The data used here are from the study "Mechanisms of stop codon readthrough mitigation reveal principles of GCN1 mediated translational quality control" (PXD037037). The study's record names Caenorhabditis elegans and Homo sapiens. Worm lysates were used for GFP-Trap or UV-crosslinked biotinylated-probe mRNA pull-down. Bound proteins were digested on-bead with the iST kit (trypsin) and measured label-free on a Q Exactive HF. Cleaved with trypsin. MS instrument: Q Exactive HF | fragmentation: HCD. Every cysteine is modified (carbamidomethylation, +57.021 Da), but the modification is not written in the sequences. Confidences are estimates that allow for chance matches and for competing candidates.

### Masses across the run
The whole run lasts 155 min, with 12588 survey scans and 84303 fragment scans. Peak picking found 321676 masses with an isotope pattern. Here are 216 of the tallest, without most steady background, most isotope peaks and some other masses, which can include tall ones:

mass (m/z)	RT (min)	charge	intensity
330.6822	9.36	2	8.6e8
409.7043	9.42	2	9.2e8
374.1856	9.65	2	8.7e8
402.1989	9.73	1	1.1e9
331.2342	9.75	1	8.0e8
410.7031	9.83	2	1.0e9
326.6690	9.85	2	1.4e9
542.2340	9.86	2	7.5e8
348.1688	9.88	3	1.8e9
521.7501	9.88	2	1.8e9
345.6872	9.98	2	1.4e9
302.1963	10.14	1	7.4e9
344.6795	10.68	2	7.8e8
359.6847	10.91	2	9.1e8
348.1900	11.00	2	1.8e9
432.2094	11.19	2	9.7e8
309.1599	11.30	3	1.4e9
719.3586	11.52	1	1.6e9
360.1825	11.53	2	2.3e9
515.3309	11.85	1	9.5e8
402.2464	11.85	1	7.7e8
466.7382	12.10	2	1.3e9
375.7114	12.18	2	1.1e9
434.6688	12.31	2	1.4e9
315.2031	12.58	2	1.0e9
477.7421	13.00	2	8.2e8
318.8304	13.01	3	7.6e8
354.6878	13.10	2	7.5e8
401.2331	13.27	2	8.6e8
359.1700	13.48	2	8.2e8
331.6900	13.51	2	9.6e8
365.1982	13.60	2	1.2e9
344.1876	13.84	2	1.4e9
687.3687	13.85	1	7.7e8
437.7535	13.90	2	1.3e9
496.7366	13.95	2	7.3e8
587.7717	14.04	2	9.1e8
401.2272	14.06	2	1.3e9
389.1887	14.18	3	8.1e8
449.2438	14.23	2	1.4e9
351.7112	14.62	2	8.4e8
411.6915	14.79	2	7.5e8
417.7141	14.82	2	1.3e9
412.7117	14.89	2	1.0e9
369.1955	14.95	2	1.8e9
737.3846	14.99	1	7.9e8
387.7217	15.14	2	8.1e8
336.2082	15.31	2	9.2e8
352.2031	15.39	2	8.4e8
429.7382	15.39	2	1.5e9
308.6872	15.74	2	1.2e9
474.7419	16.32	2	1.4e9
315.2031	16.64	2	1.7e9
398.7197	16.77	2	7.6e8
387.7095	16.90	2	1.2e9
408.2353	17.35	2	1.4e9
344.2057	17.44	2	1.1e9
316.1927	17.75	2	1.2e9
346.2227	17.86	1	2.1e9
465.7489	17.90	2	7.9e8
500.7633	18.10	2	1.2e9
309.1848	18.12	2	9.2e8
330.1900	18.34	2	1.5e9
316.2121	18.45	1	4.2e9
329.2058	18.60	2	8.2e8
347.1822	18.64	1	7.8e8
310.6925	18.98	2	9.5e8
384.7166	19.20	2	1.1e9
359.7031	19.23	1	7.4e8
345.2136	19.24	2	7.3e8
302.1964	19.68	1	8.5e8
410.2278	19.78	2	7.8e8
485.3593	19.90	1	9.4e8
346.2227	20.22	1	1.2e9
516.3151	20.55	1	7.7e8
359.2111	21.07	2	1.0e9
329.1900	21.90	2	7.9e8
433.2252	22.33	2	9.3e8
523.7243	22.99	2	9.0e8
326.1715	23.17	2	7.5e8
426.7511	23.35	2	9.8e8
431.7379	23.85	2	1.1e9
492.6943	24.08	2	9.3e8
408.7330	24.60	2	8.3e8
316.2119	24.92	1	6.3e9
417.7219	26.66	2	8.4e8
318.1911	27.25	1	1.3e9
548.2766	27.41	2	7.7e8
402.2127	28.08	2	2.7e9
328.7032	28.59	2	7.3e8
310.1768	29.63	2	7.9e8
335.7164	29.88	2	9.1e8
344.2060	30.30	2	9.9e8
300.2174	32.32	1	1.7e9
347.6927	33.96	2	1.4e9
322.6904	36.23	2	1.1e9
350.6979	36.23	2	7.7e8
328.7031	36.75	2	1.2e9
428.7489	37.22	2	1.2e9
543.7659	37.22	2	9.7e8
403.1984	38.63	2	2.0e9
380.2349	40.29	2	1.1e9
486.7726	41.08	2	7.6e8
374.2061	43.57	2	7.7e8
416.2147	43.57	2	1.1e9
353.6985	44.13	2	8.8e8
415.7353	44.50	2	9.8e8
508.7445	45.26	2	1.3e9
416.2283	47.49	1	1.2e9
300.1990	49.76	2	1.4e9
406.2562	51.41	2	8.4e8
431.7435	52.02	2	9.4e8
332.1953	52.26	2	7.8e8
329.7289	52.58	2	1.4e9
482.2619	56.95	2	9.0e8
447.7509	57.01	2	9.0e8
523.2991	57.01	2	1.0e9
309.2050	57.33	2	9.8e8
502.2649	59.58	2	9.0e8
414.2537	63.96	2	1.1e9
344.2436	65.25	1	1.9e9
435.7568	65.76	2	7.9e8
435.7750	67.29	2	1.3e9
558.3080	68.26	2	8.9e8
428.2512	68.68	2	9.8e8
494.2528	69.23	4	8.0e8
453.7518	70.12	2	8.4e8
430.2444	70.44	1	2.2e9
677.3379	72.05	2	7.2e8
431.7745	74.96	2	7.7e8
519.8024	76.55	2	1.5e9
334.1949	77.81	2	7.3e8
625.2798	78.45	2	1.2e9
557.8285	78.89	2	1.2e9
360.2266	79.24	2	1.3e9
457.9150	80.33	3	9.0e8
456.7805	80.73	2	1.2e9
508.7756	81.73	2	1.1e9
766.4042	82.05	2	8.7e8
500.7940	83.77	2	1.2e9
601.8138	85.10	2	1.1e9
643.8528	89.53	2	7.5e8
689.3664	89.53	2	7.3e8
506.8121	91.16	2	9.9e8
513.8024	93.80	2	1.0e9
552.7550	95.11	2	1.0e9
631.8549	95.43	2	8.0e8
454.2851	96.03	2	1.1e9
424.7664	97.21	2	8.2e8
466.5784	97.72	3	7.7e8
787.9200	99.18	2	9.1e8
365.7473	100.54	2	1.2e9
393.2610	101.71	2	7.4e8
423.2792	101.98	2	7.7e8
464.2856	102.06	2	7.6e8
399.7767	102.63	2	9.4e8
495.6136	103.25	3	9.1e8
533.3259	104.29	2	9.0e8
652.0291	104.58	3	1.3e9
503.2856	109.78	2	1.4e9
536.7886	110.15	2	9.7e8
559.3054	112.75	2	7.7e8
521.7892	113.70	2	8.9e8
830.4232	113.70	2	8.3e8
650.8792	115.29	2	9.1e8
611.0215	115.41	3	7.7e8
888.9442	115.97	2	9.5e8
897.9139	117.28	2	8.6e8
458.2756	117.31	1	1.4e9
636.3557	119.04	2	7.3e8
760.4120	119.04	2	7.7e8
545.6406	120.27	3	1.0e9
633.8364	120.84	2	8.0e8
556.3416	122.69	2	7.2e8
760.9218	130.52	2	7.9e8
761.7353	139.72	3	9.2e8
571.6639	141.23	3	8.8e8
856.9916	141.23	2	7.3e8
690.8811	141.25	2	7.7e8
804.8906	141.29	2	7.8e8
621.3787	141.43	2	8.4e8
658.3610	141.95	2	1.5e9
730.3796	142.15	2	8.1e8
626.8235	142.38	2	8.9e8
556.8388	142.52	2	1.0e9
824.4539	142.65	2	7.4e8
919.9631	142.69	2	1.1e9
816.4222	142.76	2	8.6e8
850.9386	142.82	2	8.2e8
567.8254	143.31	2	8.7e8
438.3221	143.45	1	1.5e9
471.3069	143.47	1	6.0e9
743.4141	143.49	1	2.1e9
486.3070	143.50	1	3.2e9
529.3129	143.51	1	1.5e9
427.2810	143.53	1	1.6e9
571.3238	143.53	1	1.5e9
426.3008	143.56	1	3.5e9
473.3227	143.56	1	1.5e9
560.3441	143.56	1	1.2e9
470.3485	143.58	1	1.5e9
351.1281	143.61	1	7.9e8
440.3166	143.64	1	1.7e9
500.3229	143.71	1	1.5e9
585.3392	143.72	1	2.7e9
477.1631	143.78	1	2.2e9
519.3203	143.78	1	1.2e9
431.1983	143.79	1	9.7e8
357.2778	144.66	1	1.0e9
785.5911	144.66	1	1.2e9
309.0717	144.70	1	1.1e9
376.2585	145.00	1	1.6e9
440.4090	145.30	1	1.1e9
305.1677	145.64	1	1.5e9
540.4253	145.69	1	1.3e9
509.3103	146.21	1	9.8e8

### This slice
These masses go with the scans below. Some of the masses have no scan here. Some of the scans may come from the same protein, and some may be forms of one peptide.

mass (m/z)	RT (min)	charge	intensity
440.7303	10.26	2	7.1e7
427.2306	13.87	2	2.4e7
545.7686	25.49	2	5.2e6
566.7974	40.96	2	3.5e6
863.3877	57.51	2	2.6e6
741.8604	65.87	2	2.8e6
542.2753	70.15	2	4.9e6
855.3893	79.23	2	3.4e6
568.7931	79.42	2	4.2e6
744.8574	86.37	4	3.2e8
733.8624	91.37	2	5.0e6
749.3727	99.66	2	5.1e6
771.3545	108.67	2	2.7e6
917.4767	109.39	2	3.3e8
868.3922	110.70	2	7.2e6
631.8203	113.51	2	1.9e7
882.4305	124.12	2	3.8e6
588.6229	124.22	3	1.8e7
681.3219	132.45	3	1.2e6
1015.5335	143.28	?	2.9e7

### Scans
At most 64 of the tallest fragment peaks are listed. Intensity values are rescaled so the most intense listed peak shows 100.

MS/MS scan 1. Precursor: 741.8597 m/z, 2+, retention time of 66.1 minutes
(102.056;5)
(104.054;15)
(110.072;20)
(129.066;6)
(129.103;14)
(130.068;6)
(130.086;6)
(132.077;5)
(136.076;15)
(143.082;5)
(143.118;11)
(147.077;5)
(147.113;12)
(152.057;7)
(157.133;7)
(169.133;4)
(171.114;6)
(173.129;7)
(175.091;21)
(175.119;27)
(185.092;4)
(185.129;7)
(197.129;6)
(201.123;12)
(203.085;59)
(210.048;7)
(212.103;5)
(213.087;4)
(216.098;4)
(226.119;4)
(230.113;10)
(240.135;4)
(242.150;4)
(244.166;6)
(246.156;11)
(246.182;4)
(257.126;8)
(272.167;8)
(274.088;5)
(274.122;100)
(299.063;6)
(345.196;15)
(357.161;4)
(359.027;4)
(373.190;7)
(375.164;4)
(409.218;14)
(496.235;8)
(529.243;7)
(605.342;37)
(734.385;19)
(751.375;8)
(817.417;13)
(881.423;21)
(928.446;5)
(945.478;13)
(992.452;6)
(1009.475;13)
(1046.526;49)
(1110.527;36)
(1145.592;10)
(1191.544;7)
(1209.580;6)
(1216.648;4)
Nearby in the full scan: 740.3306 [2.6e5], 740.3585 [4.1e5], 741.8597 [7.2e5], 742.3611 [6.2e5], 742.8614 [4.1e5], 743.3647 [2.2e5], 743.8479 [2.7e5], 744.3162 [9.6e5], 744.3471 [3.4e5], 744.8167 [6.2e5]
Putative peptide: MAAVTQM[+15.9949]EPVYAR [confident, 99%]
From: Aminopeptidase (anp-1, Q22317)
What each peak is: 175.119 [y1]; 246.156 [y2]; 409.218 [y3]; 605.342 [y5]; 734.385 [y6]; 881.423 [y7]; 1009.475 [y8]; 1110.527 [y9]; 1209.580 [y10]; 203.085 [b2]; 274.122 [b3]; 373.190 [b4]; 817.417 [y7-CH4SO]; 945.478 [y8-CH4SO]; 992.452 [y8-NH3]; 496.235 [y8-H2O 2+]; 1046.526 [y9-CH4SO]; 1145.592 [y10-CH4SO]; 175.091 [a2]; 345.196 [a4]; 143.082 [AA internal]; 143.118 [AV-CO internal]; 169.133 [PV-CO internal]; 171.114 [AV internal]; 173.129 [VT-CO internal]; 197.129 [PV internal]; 201.123 [VT internal]; 212.103 [TQ-H2O internal]; 230.113 [TQ internal]; 242.150 [AAV internal]; 102.056 [imm(E)]; 104.054 [imm(M)]; 136.076 [imm(Y)]

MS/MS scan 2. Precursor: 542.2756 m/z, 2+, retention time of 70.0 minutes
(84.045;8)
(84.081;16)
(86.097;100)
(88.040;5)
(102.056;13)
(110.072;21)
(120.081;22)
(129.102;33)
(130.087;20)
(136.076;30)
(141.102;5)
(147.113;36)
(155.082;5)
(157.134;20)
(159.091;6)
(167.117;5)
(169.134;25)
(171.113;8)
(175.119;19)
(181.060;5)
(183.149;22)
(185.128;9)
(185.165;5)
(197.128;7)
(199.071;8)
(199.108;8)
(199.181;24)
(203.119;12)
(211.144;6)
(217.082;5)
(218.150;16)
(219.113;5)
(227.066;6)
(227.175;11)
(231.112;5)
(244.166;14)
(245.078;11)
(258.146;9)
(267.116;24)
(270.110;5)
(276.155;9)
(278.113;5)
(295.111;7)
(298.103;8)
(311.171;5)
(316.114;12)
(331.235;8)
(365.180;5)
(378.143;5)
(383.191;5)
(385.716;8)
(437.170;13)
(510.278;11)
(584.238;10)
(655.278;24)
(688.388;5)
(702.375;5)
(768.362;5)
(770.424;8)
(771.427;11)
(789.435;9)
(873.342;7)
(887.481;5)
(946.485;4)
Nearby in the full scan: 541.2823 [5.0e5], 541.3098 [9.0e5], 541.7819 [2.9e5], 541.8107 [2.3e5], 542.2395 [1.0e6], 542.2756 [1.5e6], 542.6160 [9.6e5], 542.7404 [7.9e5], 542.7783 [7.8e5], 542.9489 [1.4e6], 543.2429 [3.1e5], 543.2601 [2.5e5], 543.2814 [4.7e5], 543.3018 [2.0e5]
Putative peptide: M[+15.9949]FTEEVLAK [confident, 99%]
From: Aminopeptidase (anp-1, Q22317)
What each peak is: 147.113 [y1]; 218.150 [y2]; 331.235 [y3]; 688.388 [y6]; 789.435 [y7]; 295.111 [b2]; 129.102 [y1-H2O]; 130.087 [y1-NH3]; 771.427 [y7-H2O]; 231.112 [b2-CH4SO]; 267.116 [a2]; 510.278 [p-CH4SO 2+]; 84.045 [imm(E-H2O)]; 84.081 [imm(K-NH3)]; 86.097 [imm(L/I)]; 102.056 [imm(E)]; 120.081 [imm(F)]

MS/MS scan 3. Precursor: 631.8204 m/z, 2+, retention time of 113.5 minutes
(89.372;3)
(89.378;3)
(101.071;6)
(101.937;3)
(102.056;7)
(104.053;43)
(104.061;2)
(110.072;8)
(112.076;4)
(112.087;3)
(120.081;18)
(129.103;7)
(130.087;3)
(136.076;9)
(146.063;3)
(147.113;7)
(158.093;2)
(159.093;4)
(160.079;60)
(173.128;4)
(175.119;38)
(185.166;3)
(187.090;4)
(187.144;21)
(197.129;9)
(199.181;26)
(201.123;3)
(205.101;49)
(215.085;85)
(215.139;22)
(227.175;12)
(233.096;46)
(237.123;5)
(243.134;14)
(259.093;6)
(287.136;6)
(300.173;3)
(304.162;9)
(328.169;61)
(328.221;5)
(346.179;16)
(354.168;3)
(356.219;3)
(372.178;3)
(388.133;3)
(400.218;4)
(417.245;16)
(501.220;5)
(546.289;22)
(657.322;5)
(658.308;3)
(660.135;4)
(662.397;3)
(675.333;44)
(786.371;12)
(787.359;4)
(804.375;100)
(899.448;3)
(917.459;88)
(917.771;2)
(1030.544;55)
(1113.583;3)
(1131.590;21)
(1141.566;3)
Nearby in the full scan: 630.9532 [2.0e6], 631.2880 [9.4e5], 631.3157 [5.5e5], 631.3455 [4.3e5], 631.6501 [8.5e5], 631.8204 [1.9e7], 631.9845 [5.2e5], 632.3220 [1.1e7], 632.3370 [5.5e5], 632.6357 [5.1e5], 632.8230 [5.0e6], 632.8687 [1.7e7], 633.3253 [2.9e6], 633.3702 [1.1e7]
Putative peptide: MTLLEEELER [confident, 99%]
From: Tropomyosin isoforms a/b/d/f (lev-11, Q22866)
What each peak is: 175.119 [y1]; 304.162 [y2]; 417.245 [y3]; 546.289 [y4]; 675.333 [y5]; 804.375 [y6]; 917.459 [y7]; 1030.544 [y8]; 1131.590 [y9]; 233.096 [b2]; 346.179 [b3]; 158.093 [y1-NH3]; 287.136 [y2-NH3]; 400.218 [y3-NH3]; 657.322 [y5-H2O]; 658.308 [y5-NH3]; 786.371 [y6-H2O]; 899.448 [y7-H2O]; 1113.583 [y9-H2O]; 215.085 [b2-H2O]; 328.169 [b3-H2O]; 205.101 [a2]; 187.144 [TL-CO internal]; 197.129 [TL-H2O internal]; 199.181 [LL-CO internal]; 215.139 [TL internal]; 227.175 [LL internal]; 243.134 [LE internal]; 259.093 [EE internal]; 328.221 [TLL internal]; 354.168 [LEE-H2O internal]; 356.219 [LLE internal]; 372.178 [LEE internal]; 388.133 [EEE internal]; 501.220 [LEEE internal]; 102.056 [imm(E)]; 104.053 [imm(M)]; 112.087 [imm(R-NH3)]

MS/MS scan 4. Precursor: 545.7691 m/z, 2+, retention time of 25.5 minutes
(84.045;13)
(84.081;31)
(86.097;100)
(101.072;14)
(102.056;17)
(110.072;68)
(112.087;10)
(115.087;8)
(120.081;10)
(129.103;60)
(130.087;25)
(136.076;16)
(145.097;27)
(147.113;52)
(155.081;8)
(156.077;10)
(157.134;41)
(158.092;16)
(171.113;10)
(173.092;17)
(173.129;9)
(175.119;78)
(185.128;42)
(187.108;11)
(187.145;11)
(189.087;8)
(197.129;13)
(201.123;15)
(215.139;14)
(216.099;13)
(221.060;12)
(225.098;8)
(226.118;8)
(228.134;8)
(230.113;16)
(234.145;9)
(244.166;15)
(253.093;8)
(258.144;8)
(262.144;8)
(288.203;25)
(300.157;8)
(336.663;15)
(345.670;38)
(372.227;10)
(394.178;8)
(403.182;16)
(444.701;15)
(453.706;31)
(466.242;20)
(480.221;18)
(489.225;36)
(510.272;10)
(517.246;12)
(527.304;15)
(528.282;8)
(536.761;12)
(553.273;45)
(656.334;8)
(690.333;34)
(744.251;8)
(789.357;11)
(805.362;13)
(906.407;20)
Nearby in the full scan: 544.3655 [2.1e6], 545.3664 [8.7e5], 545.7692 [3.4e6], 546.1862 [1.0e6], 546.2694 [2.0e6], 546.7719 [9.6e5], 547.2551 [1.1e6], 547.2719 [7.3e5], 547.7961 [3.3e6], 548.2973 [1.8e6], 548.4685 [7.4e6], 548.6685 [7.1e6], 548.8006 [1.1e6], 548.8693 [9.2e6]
Putative peptide: LATDHSGFSR [confident, 99%]
From: Aminopeptidase (anp-1, Q22317)
What each peak is: 175.119 [y1]; 466.242 [y4]; 553.273 [y5]; 690.333 [y6]; 345.670 [y6 2+]; 805.362 [y7]; 403.182 [y7 2+]; 906.407 [y8]; 453.706 [y8 2+]; 489.225 [y9 2+]; 185.128 [b2]; 158.092 [y1-NH3]; 336.663 [y6-H2O 2+]; 394.178 [y7-H2O 2+]; 444.701 [y8-H2O 2+]; 480.221 [y9-H2O 2+]; 157.134 [a2]; 536.761 [p-H2O 2+]; 145.097 [AT-CO internal]; 155.081 [AT-H2O internal]; 173.092 [AT internal]; 225.098 [HS internal]; 253.093 [DH internal]; 86.097 [imm(L/I)]; 110.072 [imm(H)]; 112.087 [imm(R-NH3)]; 120.081 [imm(F)]

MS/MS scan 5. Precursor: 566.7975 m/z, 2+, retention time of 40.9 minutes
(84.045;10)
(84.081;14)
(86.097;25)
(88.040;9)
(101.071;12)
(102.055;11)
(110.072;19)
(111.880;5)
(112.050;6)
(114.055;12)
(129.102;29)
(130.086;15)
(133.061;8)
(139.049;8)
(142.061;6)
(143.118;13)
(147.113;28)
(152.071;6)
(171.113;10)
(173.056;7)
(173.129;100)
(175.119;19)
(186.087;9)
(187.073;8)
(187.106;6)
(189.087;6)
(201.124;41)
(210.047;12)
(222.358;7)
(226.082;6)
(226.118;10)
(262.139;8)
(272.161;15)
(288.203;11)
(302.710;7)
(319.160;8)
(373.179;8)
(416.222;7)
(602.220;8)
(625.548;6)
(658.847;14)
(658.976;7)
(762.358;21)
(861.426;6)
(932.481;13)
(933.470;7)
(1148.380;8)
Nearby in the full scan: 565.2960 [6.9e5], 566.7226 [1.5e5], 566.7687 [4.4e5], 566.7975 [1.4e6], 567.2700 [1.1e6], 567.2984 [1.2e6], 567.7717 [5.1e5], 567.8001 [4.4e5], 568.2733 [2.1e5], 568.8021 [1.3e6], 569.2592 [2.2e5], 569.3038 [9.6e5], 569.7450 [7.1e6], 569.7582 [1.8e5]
Putative peptide: TVAVSNGIEDK [confident, 99%]
From: Aminopeptidase (anp-1, Q22317)
What each peak is: 147.113 [y1]; 262.139 [y2]; 762.358 [y7]; 861.426 [y8]; 932.481 [y9]; 201.124 [b2]; 272.161 [b3]; 129.102 [y1-H2O]; 130.086 [y1-NH3]; 373.179 [y3-H2O]; 173.129 [a2]; 143.118 [VA-CO internal]; 171.113 [VA internal]; 84.045 [imm(E-H2O)]; 84.081 [imm(K-NH3)]; 86.097 [imm(L/I)]; 88.040 [imm(D)]; 102.055 [imm(E)]

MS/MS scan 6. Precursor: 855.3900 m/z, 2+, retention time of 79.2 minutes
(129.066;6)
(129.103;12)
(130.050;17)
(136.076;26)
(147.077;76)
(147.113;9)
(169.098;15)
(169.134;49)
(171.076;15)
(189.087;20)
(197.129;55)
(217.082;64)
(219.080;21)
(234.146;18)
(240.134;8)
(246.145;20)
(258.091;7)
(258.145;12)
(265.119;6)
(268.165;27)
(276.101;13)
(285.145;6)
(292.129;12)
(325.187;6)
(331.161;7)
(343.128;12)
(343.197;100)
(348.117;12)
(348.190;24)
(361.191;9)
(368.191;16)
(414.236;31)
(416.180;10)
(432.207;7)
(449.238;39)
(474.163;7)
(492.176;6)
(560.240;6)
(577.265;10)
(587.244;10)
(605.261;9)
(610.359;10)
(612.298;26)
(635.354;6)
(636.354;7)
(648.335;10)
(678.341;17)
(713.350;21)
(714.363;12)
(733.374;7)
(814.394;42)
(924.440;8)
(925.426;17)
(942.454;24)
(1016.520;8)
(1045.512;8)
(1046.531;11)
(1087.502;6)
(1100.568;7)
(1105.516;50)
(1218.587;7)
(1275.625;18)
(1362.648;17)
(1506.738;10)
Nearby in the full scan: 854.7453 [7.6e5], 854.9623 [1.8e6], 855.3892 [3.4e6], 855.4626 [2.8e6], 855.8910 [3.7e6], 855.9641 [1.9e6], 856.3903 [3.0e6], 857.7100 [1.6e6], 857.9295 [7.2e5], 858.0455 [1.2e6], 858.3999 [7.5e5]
Putative peptide: TDMSGLYQTTYTNSK [confident, 99%]
From: Aminopeptidase (anp-1, Q22317)
What each peak is: 147.113 [y1]; 234.146 [y2]; 348.190 [y3]; 449.238 [y4]; 612.298 [y5]; 713.350 [y6]; 814.394 [y7]; 942.454 [y8]; 1105.516 [y9]; 1218.587 [y10]; 1275.625 [y11]; 1362.648 [y12]; 217.082 [b2]; 348.117 [b3]; 492.176 [b5]; 605.261 [b6]; 129.103 [y1-H2O]; 331.161 [y3-NH3]; 432.207 [y4-NH3]; 924.440 [y8-H2O]; 925.426 [y8-NH3]; 1087.502 [y9-H2O]; 474.163 [b5-H2O]; 587.244 [b6-H2O]; 189.087 [a2]; 577.265 [a6]; 219.080 [MS internal]; 240.134 [SGL-H2O internal]; 258.091 [MSG-H2O internal]; 258.145 [SGL internal]; 265.119 [TY internal]; 276.101 [MSG internal]; 292.129 [YQ internal]; 136.076 [imm(Y)]

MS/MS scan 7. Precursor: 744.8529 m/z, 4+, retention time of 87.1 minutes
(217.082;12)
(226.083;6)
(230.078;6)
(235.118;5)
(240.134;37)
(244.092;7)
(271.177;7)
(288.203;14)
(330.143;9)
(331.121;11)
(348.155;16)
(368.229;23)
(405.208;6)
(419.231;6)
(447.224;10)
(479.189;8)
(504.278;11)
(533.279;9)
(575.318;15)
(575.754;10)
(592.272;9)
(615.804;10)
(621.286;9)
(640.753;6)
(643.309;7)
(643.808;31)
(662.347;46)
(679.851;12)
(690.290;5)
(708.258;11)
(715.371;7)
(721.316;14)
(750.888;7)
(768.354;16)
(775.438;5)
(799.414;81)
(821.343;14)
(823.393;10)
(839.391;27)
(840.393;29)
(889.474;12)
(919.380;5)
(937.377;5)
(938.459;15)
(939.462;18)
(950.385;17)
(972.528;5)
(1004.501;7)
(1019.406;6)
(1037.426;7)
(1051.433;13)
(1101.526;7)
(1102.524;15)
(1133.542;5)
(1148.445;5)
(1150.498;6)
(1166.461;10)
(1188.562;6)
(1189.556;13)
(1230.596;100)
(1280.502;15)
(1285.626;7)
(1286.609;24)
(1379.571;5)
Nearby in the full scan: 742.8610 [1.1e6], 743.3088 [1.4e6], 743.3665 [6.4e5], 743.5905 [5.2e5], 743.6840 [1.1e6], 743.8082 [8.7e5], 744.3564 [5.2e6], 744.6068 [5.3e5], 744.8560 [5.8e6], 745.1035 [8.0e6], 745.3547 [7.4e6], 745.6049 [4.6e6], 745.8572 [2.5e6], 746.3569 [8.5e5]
Putative peptide: NDPHDEIESENVPAAKPEDNISASELR [confident, 99%]
From: Aminopeptidase (anp-1, Q22317)
What each peak is: 288.203 [y2]; 504.278 [y4]; 575.318 [y5]; 662.347 [y6]; 775.438 [y7]; 889.474 [y8]; 1004.501 [y9]; 1133.542 [y10]; 1230.596 [y11]; 615.804 [y11 2+]; 679.851 [y12 2+]; 715.371 [y13 2+]; 750.888 [y14 2+]; 799.414 [y15 2+]; 533.279 [y15 3+]; 230.078 [b2]; 708.258 [b6]; 821.343 [b7]; 950.385 [b8]; 1037.426 [b9]; 1166.461 [b10]; 1280.502 [b11]; 640.753 [b11 2+]; 1379.571 [b12]; 690.290 [b12 2+]; 271.177 [y2-NH3]; 1019.406 [b9-H2O]; 1148.445 [b10-H2O]; 217.082 [ES internal]; 226.083 [EN-H2O internal]; 235.118 [PH internal]; 240.134 [PAA internal]; 244.092 [EN internal]; 368.229 [PAAK internal]; 479.189 [PHDE internal]; 592.272 [PHDEI internal]; 721.316 [PHDEIE internal]

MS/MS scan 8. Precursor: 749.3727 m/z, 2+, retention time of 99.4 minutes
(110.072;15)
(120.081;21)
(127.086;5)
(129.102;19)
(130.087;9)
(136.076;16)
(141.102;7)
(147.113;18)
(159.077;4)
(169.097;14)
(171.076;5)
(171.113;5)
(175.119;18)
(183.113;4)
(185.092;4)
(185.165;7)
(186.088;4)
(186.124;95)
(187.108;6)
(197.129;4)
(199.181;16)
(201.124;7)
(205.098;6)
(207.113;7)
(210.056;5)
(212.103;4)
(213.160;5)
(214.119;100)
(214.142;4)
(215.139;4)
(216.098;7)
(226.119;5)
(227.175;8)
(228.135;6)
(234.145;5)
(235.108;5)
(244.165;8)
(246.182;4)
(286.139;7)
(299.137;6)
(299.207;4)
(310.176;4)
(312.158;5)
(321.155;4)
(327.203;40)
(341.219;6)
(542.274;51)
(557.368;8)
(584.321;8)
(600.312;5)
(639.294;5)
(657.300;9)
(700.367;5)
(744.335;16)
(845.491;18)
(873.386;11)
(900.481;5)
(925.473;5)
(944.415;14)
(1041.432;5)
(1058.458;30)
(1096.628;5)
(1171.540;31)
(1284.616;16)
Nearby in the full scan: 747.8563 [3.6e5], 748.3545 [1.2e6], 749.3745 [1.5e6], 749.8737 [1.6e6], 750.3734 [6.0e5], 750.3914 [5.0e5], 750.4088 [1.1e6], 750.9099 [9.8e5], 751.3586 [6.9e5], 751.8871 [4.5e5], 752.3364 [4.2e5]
Putative peptide: NVIINAESN[+0.9840]GFYR [confident, 99%]
From: Aminopeptidase (anp-1, Q22317)
What each peak is: 175.119 [y1]; 542.274 [y4]; 657.300 [y5]; 744.335 [y6]; 944.415 [y8]; 1058.458 [y9]; 1171.540 [y10]; 1284.616 [y11]; 214.119 [b2]; 327.203 [b3]; 321.155 [y2-NH3]; 1041.432 [y9-NH3]; 310.176 [b3-NH3]; 186.124 [a2]; 299.207 [a3]; 185.165 [VI-CO internal]; 186.088 [NA internal]; 199.181 [II-CO internal]; 205.098 [GF internal]; 213.160 [VI internal]; 227.175 [II internal]; 228.135 [IN internal]; 341.219 [IIN internal]; 120.081 [imm(F)]; 136.076 [imm(Y)]

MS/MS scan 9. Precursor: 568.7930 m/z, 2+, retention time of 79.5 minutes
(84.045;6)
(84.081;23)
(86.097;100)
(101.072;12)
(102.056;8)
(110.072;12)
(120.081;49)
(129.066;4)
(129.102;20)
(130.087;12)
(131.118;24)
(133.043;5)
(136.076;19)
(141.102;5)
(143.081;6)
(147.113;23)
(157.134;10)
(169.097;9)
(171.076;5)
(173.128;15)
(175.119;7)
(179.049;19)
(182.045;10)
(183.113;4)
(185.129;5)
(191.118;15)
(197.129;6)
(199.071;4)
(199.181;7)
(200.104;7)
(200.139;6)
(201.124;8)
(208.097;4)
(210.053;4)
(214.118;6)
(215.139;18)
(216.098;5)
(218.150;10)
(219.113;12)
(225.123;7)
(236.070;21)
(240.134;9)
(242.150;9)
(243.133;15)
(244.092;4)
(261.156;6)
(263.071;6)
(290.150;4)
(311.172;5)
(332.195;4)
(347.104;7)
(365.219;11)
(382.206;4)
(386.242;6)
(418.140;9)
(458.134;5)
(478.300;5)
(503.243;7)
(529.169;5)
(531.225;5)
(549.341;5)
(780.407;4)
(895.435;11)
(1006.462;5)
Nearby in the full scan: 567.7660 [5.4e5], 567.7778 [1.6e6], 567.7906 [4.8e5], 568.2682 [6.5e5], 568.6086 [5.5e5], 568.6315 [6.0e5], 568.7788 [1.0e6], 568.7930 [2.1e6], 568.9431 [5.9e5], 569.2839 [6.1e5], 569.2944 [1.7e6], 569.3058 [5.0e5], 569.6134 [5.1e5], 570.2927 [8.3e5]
Putative peptide: LQDCAALFAK [confident, 99%]
From: Aminopeptidase (anp-1, Q22317)
What each peak is: 147.113 [y1]; 218.150 [y2]; 365.219 [y3]; 478.300 [y4]; 549.341 [y5]; 780.407 [y7]; 895.435 [y8]; 242.150 [b2]; 129.102 [y1-H2O]; 130.087 [y1-NH3]; 200.139 [y2-H2O]; 201.124 [y2-NH3]; 1006.462 [y9-NH3]; 503.243 [y9-H2O 2+]; 225.123 [b2-NH3]; 332.195 [ALF internal]; 347.104 [DCA internal]; 418.140 [DCAA internal]; 84.045 [imm(Q-NH3)]; 84.081 [imm(K-NH3)]; 86.097 [imm(L/I)]; 101.072 [imm(Q)]; 120.081 [imm(F)]; 133.043 [imm(C(cam))]

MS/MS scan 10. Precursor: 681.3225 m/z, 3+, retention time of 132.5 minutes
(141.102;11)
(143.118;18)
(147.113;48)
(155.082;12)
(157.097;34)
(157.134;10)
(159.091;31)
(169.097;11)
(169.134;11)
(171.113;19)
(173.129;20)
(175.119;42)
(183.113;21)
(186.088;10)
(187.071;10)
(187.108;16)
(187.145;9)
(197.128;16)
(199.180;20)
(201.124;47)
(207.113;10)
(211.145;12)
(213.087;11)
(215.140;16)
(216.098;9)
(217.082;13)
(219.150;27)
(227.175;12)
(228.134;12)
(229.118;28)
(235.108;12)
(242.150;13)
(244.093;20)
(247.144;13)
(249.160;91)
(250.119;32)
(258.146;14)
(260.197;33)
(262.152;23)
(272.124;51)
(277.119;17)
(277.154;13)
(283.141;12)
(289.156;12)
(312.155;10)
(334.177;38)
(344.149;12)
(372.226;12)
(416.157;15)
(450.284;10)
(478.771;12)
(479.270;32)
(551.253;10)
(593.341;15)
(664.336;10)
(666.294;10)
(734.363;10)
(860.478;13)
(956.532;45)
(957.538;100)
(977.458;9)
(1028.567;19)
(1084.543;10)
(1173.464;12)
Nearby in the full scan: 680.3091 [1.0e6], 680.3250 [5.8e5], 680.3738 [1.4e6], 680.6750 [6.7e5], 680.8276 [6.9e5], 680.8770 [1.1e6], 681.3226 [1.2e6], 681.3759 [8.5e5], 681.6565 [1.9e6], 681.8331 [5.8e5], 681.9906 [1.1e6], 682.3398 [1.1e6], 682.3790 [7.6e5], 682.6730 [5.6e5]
Putative peptide: YIYDHHLNDYDWFLK [probable, 90%]
From: Glycoprotein-N-acetylgalactosamine 3-beta-galactosyltransferase 1 (C38H2.2, Q18515)
What each peak is: 147.113 [y1]; 260.197 [y2]; 593.341 [y4]; 277.154 [b2]; 249.160 [a2]; 159.091 [imm(W)]

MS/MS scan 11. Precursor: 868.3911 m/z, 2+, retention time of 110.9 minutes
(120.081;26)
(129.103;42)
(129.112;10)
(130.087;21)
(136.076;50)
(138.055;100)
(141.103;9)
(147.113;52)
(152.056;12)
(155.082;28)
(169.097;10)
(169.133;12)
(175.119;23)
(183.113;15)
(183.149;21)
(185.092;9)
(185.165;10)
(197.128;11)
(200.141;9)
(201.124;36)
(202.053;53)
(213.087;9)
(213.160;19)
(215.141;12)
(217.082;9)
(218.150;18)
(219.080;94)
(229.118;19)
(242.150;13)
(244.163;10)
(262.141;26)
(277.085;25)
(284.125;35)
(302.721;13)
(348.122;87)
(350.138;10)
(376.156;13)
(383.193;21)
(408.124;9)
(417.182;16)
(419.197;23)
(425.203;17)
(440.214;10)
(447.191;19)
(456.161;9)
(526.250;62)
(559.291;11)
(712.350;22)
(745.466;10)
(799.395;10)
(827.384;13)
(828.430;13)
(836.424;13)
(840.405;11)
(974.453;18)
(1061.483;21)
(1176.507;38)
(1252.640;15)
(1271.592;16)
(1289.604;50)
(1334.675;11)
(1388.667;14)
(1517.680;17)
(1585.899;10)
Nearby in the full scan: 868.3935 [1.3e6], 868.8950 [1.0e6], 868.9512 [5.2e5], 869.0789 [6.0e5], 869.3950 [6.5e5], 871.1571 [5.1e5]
Putative peptide: AM[+15.9949]EVLDSFDSVTYDK [confident, 99%]
From: Aminopeptidase (anp-1, Q22317)
What each peak is: 147.113 [y1]; 262.141 [y2]; 425.203 [y3]; 526.250 [y4]; 712.350 [y6]; 827.384 [y7]; 974.453 [y8]; 1061.483 [y9]; 1176.507 [y10]; 1289.604 [y11]; 1388.667 [y12]; 1517.680 [y13]; 219.080 [b2]; 348.122 [b3]; 447.191 [b4]; 129.103 [y1-H2O]; 130.087 [y1-NH3]; 1271.592 [y11-H2O]; 155.082 [b2-CH4SO]; 284.125 [b3-CH4SO]; 383.193 [b4-CH4SO]; 419.197 [a4]; 183.113 [VT-H2O internal]; 185.165 [VL-CO internal]; 201.124 [VT internal]; 213.160 [VL internal]; 229.118 [EV internal]; 277.085 [M[+15.9949]E internal]; 376.156 [M[+15.9949]EV internal]; 120.081 [imm(F)]; 136.076 [imm(Y)]

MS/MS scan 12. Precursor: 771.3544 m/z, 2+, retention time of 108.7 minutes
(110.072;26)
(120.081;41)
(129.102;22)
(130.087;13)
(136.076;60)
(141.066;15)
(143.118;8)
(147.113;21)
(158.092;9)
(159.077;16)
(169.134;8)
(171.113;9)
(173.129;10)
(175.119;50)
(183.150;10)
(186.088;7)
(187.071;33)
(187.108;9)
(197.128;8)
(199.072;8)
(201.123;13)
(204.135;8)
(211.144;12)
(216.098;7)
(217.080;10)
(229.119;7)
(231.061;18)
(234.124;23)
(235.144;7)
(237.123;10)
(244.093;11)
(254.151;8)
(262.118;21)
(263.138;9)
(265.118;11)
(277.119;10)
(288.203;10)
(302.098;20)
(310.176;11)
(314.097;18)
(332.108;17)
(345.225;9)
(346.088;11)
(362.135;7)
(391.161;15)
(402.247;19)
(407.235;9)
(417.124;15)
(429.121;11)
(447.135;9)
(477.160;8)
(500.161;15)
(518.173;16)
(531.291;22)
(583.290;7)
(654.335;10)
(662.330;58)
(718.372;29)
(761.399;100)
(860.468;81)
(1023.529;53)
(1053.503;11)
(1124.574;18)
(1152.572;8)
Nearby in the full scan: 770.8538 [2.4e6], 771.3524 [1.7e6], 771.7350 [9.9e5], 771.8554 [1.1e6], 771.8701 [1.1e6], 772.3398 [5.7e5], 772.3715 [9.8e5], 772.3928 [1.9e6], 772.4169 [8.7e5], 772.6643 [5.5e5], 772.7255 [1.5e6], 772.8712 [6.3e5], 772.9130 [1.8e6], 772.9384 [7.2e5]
Putative peptide: ADDDTYVVMENLR via the M+1 peak [confident, 99%]
From: Glycoprotein-N-acetylgalactosamine 3-beta-galactosyltransferase 1 (C38H2.2, Q18515)
What each peak is: 175.119 [y1]; 288.203 [y2]; 402.247 [y3]; 531.291 [y4]; 662.330 [y5]; 761.399 [y6]; 860.468 [y7]; 1023.529 [y8]; 1124.574 [y9]; 187.071 [b2]; 302.098 [b3]; 417.124 [b4]; 518.173 [b5]; 158.092 [y1-NH3]; 500.161 [b5-H2O]; 159.077 [a2]; 199.072 [DT-H2O internal]; 216.098 [EN-CO internal]; 217.080 [DT internal]; 231.061 [DD internal]; 235.144 [YV-CO internal]; 237.123 [TY-CO internal]; 244.093 [EN internal]; 263.138 [YV internal]; 265.118 [TY internal]; 314.097 [DDT-H2O internal]; 332.108 [DDT internal]; 346.088 [DDD internal]; 447.135 [DDDT internal]; 136.076 [imm(Y)]

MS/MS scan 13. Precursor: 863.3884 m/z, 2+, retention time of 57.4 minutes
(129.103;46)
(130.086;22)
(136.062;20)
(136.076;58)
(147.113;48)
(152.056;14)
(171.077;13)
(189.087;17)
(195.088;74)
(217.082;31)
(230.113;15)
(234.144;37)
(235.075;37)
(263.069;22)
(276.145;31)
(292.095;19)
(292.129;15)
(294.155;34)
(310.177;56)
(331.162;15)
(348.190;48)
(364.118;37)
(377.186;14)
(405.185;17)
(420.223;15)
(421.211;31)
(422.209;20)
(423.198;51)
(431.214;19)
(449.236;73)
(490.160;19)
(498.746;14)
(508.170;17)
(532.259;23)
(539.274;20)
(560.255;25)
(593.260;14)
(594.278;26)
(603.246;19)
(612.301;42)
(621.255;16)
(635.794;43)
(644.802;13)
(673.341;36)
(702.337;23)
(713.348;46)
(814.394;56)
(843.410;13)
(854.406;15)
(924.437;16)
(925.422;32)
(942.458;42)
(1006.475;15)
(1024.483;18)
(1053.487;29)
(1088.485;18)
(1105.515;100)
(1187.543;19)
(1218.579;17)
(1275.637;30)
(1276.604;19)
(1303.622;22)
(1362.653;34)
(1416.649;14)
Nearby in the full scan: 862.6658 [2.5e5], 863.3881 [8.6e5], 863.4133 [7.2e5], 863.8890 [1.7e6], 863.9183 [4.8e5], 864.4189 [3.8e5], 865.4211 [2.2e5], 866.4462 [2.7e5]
Relative to scan 6, the neutral mass is about 16.00 Da heavier. The peaks in common include scan 6's y4, y5, y6, y7, y8, y9, y11 and y12. Moved by the same mass: scan 6's b3 to 364.118, b5 to 508.170, b6 to 621.255.
Putative peptide: TDM[+15.9949]SGLYQTTYTNSK [confident, 99%]
From: Aminopeptidase (anp-1, Q22317)
What each peak is: 147.113 [y1]; 234.144 [y2]; 348.190 [y3]; 449.236 [y4]; 612.301 [y5]; 713.348 [y6]; 814.394 [y7]; 942.458 [y8]; 1105.515 [y9]; 1275.637 [y11]; 1362.653 [y12]; 217.082 [b2]; 364.118 [b3]; 508.170 [b5]; 621.255 [b6]; 129.103 [y1-H2O]; 130.086 [y1-NH3]; 331.162 [y3-NH3]; 924.437 [y8-H2O]; 925.422 [y8-NH3]; 1088.485 [y9-NH3]; 490.160 [b5-H2O]; 603.246 [b6-H2O]; 189.087 [a2]; 593.260 [a6]; 230.113 [QT internal]; 235.075 [M[+15.9949]S internal]; 263.069 [DM[+15.9949] internal]; 292.095 [M[+15.9949]SG internal]; 292.129 [YQ internal]; 421.211 [SGLY internal]; 136.076 [imm(Y)]
Probable co-eluting peptide: HGVEHLSTYYTQYK (2+, m/z 863.42): 195.088 [b2]; 294.155 [b3]; 310.177 [y2]; 423.198 [b4]; 560.255 [b5]; 673.341 [b6]; 1024.483 [b9]; 1053.487 [y8]; 1187.543 [b10]; 1416.649 [b12]

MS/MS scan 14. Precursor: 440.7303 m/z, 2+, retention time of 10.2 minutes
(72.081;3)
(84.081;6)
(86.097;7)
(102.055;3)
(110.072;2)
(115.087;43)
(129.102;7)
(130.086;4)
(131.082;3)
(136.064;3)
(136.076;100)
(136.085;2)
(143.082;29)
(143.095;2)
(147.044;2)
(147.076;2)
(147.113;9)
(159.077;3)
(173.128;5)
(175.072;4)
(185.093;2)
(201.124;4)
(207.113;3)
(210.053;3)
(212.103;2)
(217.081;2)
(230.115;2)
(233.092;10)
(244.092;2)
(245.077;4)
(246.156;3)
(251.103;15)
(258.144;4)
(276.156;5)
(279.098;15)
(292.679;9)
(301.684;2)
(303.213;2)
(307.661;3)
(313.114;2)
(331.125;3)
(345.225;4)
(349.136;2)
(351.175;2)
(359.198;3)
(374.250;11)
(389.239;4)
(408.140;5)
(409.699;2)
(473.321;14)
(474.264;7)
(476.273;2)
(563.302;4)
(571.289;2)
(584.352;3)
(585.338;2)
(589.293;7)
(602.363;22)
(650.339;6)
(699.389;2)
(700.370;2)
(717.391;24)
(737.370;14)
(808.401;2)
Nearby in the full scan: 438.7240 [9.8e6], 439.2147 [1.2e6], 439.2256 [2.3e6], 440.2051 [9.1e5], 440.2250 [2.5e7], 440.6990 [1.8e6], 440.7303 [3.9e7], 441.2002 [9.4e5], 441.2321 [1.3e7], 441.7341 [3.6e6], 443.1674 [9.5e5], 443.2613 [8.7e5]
Putative peptide: YDEVARK [confident, 99%]
From: Tropomyosin isoforms a/b/d/f (lev-11, Q22866)
What each peak is: 147.113 [y1]; 303.213 [y2]; 374.250 [y3]; 473.321 [y4]; 602.363 [y5]; 301.684 [y5 2+]; 717.391 [y6]; 359.198 [y6 2+]; 279.098 [b2]; 408.140 [b3]; 129.102 [y1-H2O]; 130.086 [y1-NH3]; 584.352 [y5-H2O]; 585.338 [y5-NH3]; 292.679 [y5-H2O 2+]; 700.370 [y6-NH3]; 251.103 [a2]; 217.081 [DE-CO internal]; 245.077 [DE internal]; 72.081 [imm(V)]; 84.081 [imm(K-NH3)]; 102.055 [imm(E)]; 136.076 [imm(Y)]

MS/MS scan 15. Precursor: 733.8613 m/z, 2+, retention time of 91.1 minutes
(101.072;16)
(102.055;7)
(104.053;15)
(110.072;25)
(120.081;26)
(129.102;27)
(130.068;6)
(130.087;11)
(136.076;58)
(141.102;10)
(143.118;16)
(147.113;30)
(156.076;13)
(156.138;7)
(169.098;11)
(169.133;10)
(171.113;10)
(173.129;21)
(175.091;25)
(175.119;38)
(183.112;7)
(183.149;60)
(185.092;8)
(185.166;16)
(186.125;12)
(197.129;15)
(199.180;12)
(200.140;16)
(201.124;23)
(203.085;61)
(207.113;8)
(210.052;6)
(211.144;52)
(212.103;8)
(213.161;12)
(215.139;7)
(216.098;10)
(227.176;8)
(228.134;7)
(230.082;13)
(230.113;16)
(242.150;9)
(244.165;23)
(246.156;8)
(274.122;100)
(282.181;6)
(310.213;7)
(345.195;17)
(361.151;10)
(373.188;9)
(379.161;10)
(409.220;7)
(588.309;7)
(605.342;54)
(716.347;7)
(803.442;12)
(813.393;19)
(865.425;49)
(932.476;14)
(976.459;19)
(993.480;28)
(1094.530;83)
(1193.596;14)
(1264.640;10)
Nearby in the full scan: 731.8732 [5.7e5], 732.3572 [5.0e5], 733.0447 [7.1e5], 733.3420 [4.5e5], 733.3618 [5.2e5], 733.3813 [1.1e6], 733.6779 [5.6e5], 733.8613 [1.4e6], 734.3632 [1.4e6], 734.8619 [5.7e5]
Relative to scan 1, the neutral mass is about 16.00 Da lighter. The peaks in common include scan 1's b2, b3, b4, y1, y2, y3 and y5. Moved by the same mass: that scan's y7 to 865.425, y8 to 993.480, y9 to 1094.530, y10 to 1193.596.
Putative peptide: MAAVTQMEPVYAR [confident, 99%]
From: Aminopeptidase (anp-1, Q22317)
What each peak is: 175.119 [y1]; 246.156 [y2]; 409.220 [y3]; 605.342 [y5]; 865.425 [y7]; 993.480 [y8]; 1094.530 [y9]; 1193.596 [y10]; 1264.640 [y11]; 203.085 [b2]; 274.122 [b3]; 373.188 [b4]; 588.309 [y5-NH3]; 976.459 [y8-NH3]; 175.091 [a2]; 345.195 [a4]; 143.118 [AV-CO internal]; 169.133 [PV-CO internal]; 171.113 [AV internal]; 173.129 [VT-CO internal]; 183.112 [VT-H2O internal]; 197.129 [PV internal]; 201.124 [VT internal]; 212.103 [TQ-H2O internal]; 230.113 [TQ internal]; 242.150 [AAV internal]; 101.072 [imm(Q)]; 102.055 [imm(E)]; 104.053 [imm(M)]; 136.076 [imm(Y)]

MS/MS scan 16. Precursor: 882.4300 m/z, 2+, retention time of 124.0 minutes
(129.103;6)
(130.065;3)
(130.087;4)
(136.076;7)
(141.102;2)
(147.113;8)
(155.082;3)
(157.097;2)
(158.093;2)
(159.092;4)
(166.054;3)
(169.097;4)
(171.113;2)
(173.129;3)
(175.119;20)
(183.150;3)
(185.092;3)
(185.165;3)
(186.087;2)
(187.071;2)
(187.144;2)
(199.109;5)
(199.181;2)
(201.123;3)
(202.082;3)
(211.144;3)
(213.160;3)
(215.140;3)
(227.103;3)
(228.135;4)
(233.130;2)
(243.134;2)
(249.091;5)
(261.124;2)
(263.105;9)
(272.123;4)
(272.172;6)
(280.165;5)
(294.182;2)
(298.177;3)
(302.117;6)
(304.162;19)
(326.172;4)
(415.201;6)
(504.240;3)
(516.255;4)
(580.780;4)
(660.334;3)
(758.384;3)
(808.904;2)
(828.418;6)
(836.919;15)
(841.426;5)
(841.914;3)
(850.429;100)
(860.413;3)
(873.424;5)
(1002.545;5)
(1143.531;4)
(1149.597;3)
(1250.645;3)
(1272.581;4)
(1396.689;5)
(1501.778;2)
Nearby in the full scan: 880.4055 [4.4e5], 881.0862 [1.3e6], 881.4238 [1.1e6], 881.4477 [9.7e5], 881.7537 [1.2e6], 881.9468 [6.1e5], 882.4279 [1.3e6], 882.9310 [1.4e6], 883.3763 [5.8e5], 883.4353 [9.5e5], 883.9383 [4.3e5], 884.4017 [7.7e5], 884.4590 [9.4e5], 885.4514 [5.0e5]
Putative peptide: M[+15.9949]TLLEEELERAEER [confident, 99%]
From: Tropomyosin isoforms a/b/d/f (lev-11, Q22866)
What each peak is: 175.119 [y1]; 304.162 [y2]; 504.240 [y4]; 660.334 [y5]; 516.255 [y8 2+]; 580.780 [y9 2+]; 758.384 [y12 2+]; 808.904 [y13 2+]; 249.091 [b2]; 158.093 [y1-NH3]; 1143.531 [y9-NH3]; 1272.581 [y10-NH3]; 185.092 [b2-CH4SO]; 298.177 [b3-CH4SO]; 1396.689 [b12-CH4SO]; 850.429 [p-CH4SO 2+]; 873.424 [p-H2O 2+]

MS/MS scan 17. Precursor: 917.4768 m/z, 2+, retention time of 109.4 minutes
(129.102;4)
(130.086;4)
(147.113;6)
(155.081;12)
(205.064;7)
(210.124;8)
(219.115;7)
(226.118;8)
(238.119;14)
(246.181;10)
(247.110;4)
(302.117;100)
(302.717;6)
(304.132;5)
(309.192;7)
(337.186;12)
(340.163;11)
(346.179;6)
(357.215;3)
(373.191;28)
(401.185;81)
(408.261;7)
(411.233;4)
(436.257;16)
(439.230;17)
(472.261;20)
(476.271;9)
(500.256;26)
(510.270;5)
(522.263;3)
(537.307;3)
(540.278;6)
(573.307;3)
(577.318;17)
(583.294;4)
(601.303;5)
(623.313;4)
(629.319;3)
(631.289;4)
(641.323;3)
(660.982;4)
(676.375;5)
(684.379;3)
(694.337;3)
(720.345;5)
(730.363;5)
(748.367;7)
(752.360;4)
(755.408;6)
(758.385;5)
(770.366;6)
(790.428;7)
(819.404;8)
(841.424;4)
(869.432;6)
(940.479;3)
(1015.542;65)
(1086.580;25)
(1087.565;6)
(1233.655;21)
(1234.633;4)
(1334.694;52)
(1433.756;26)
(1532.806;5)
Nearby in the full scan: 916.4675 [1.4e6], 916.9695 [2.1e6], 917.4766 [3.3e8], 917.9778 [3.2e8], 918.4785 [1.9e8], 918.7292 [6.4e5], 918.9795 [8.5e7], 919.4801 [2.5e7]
Putative peptide: not identified

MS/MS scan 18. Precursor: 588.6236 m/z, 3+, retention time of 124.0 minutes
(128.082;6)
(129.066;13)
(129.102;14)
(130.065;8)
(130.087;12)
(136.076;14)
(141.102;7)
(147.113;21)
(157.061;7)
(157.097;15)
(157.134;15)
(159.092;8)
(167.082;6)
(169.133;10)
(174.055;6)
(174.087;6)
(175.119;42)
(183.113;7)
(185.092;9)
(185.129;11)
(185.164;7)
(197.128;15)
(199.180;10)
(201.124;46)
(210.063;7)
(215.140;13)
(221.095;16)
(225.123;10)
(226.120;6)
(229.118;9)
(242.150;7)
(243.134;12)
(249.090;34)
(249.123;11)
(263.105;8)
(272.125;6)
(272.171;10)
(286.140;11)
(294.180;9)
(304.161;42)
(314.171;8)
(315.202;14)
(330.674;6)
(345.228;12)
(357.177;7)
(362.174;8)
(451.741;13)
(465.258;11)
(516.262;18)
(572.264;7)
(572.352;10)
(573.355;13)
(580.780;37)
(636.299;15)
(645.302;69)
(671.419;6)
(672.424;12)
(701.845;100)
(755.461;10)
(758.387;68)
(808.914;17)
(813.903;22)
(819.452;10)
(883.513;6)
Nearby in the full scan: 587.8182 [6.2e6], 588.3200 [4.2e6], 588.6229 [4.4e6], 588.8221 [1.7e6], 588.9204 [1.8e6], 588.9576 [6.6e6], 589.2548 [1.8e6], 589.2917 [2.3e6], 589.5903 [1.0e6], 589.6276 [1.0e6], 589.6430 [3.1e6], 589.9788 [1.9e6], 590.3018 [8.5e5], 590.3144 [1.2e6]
Same neutral mass as scan 16, at another charge and at about the same time. Recurring here: that scan's b2, y1, y2, y8 2+, y9 2+, y12 2+ and y13 2+.
Putative peptide: M[+15.9949]TLLEEELERAEER [confident, 99%]
From: Tropomyosin isoforms a/b/d/f (lev-11, Q22866)
What each peak is: 175.119 [y1]; 304.161 [y2]; 330.674 [y5 2+]; 451.741 [y7 2+]; 516.262 [y8 2+]; 580.780 [y9 2+]; 645.302 [y10 2+]; 701.845 [y11 2+]; 758.387 [y12 2+]; 808.914 [y13 2+]; 249.090 [b2]; 362.174 [b3]; 572.264 [y9-NH3 2+]; 636.299 [y10-H2O 2+]; 185.092 [b2-CH4SO]; 221.095 [a2]; 197.128 [TL-H2O internal]; 215.140 [TL internal]; 225.123 [LE-H2O internal]; 243.134 [LE internal]

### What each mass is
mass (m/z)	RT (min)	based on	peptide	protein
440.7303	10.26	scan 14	YDEVARK	lev-11
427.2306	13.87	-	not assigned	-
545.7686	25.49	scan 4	LATDHSGFSR	anp-1
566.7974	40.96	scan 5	TVAVSNGIEDK	anp-1
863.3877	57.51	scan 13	TDM[+15.9949]SGLYQTTYTNSK	anp-1
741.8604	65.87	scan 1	MAAVTQM[+15.9949]EPVYAR	anp-1
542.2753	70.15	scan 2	M[+15.9949]FTEEVLAK	anp-1
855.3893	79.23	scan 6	TDMSGLYQTTYTNSK	anp-1
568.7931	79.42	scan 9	LQDCAALFAK	anp-1
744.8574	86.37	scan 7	NDPHDEIESENVPAAKPEDNISASELR	anp-1
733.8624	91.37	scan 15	MAAVTQMEPVYAR	anp-1
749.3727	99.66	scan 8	NVIINAESN[+0.9840]GFYR	anp-1
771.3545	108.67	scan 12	ADDDTYVVMENLR via the M+1 peak	C38H2.2
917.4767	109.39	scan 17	not assigned	-
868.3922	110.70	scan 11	AM[+15.9949]EVLDSFDSVTYDK	anp-1
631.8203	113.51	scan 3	MTLLEEELER	lev-11
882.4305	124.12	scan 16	M[+15.9949]TLLEEELERAEER	lev-11
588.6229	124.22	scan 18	M[+15.9949]TLLEEELERAEER	lev-11
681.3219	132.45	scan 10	YIYDHHLNDYDWFLK	C38H2.2
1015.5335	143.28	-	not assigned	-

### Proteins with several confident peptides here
- Scans 1, 2, 4, 5, 6, 7, 8, 9, 11, 13 and 15: 9 peptides of Aminopeptidase (anp-1, Q22317). These scans cover residues 59-85, 200-214, 219-231, 256-266, 471-485, 631-643, 788-796, 879-888 and 914-923 of its 988 residues.
- Scans 3, 14, 16 and 18: 3 peptides of Tropomyosin isoforms a/b/d/f (lev-11, Q22866). These scans cover residues 92-105 and 162-168 of its 284 residues.
- Scans 10 and 12: 2 peptides of Glycoprotein-N-acetylgalactosamine 3-beta-galactosyltransferase 1 (C38H2.2, Q18515). These scans cover residues 170-197 of its 389 residues.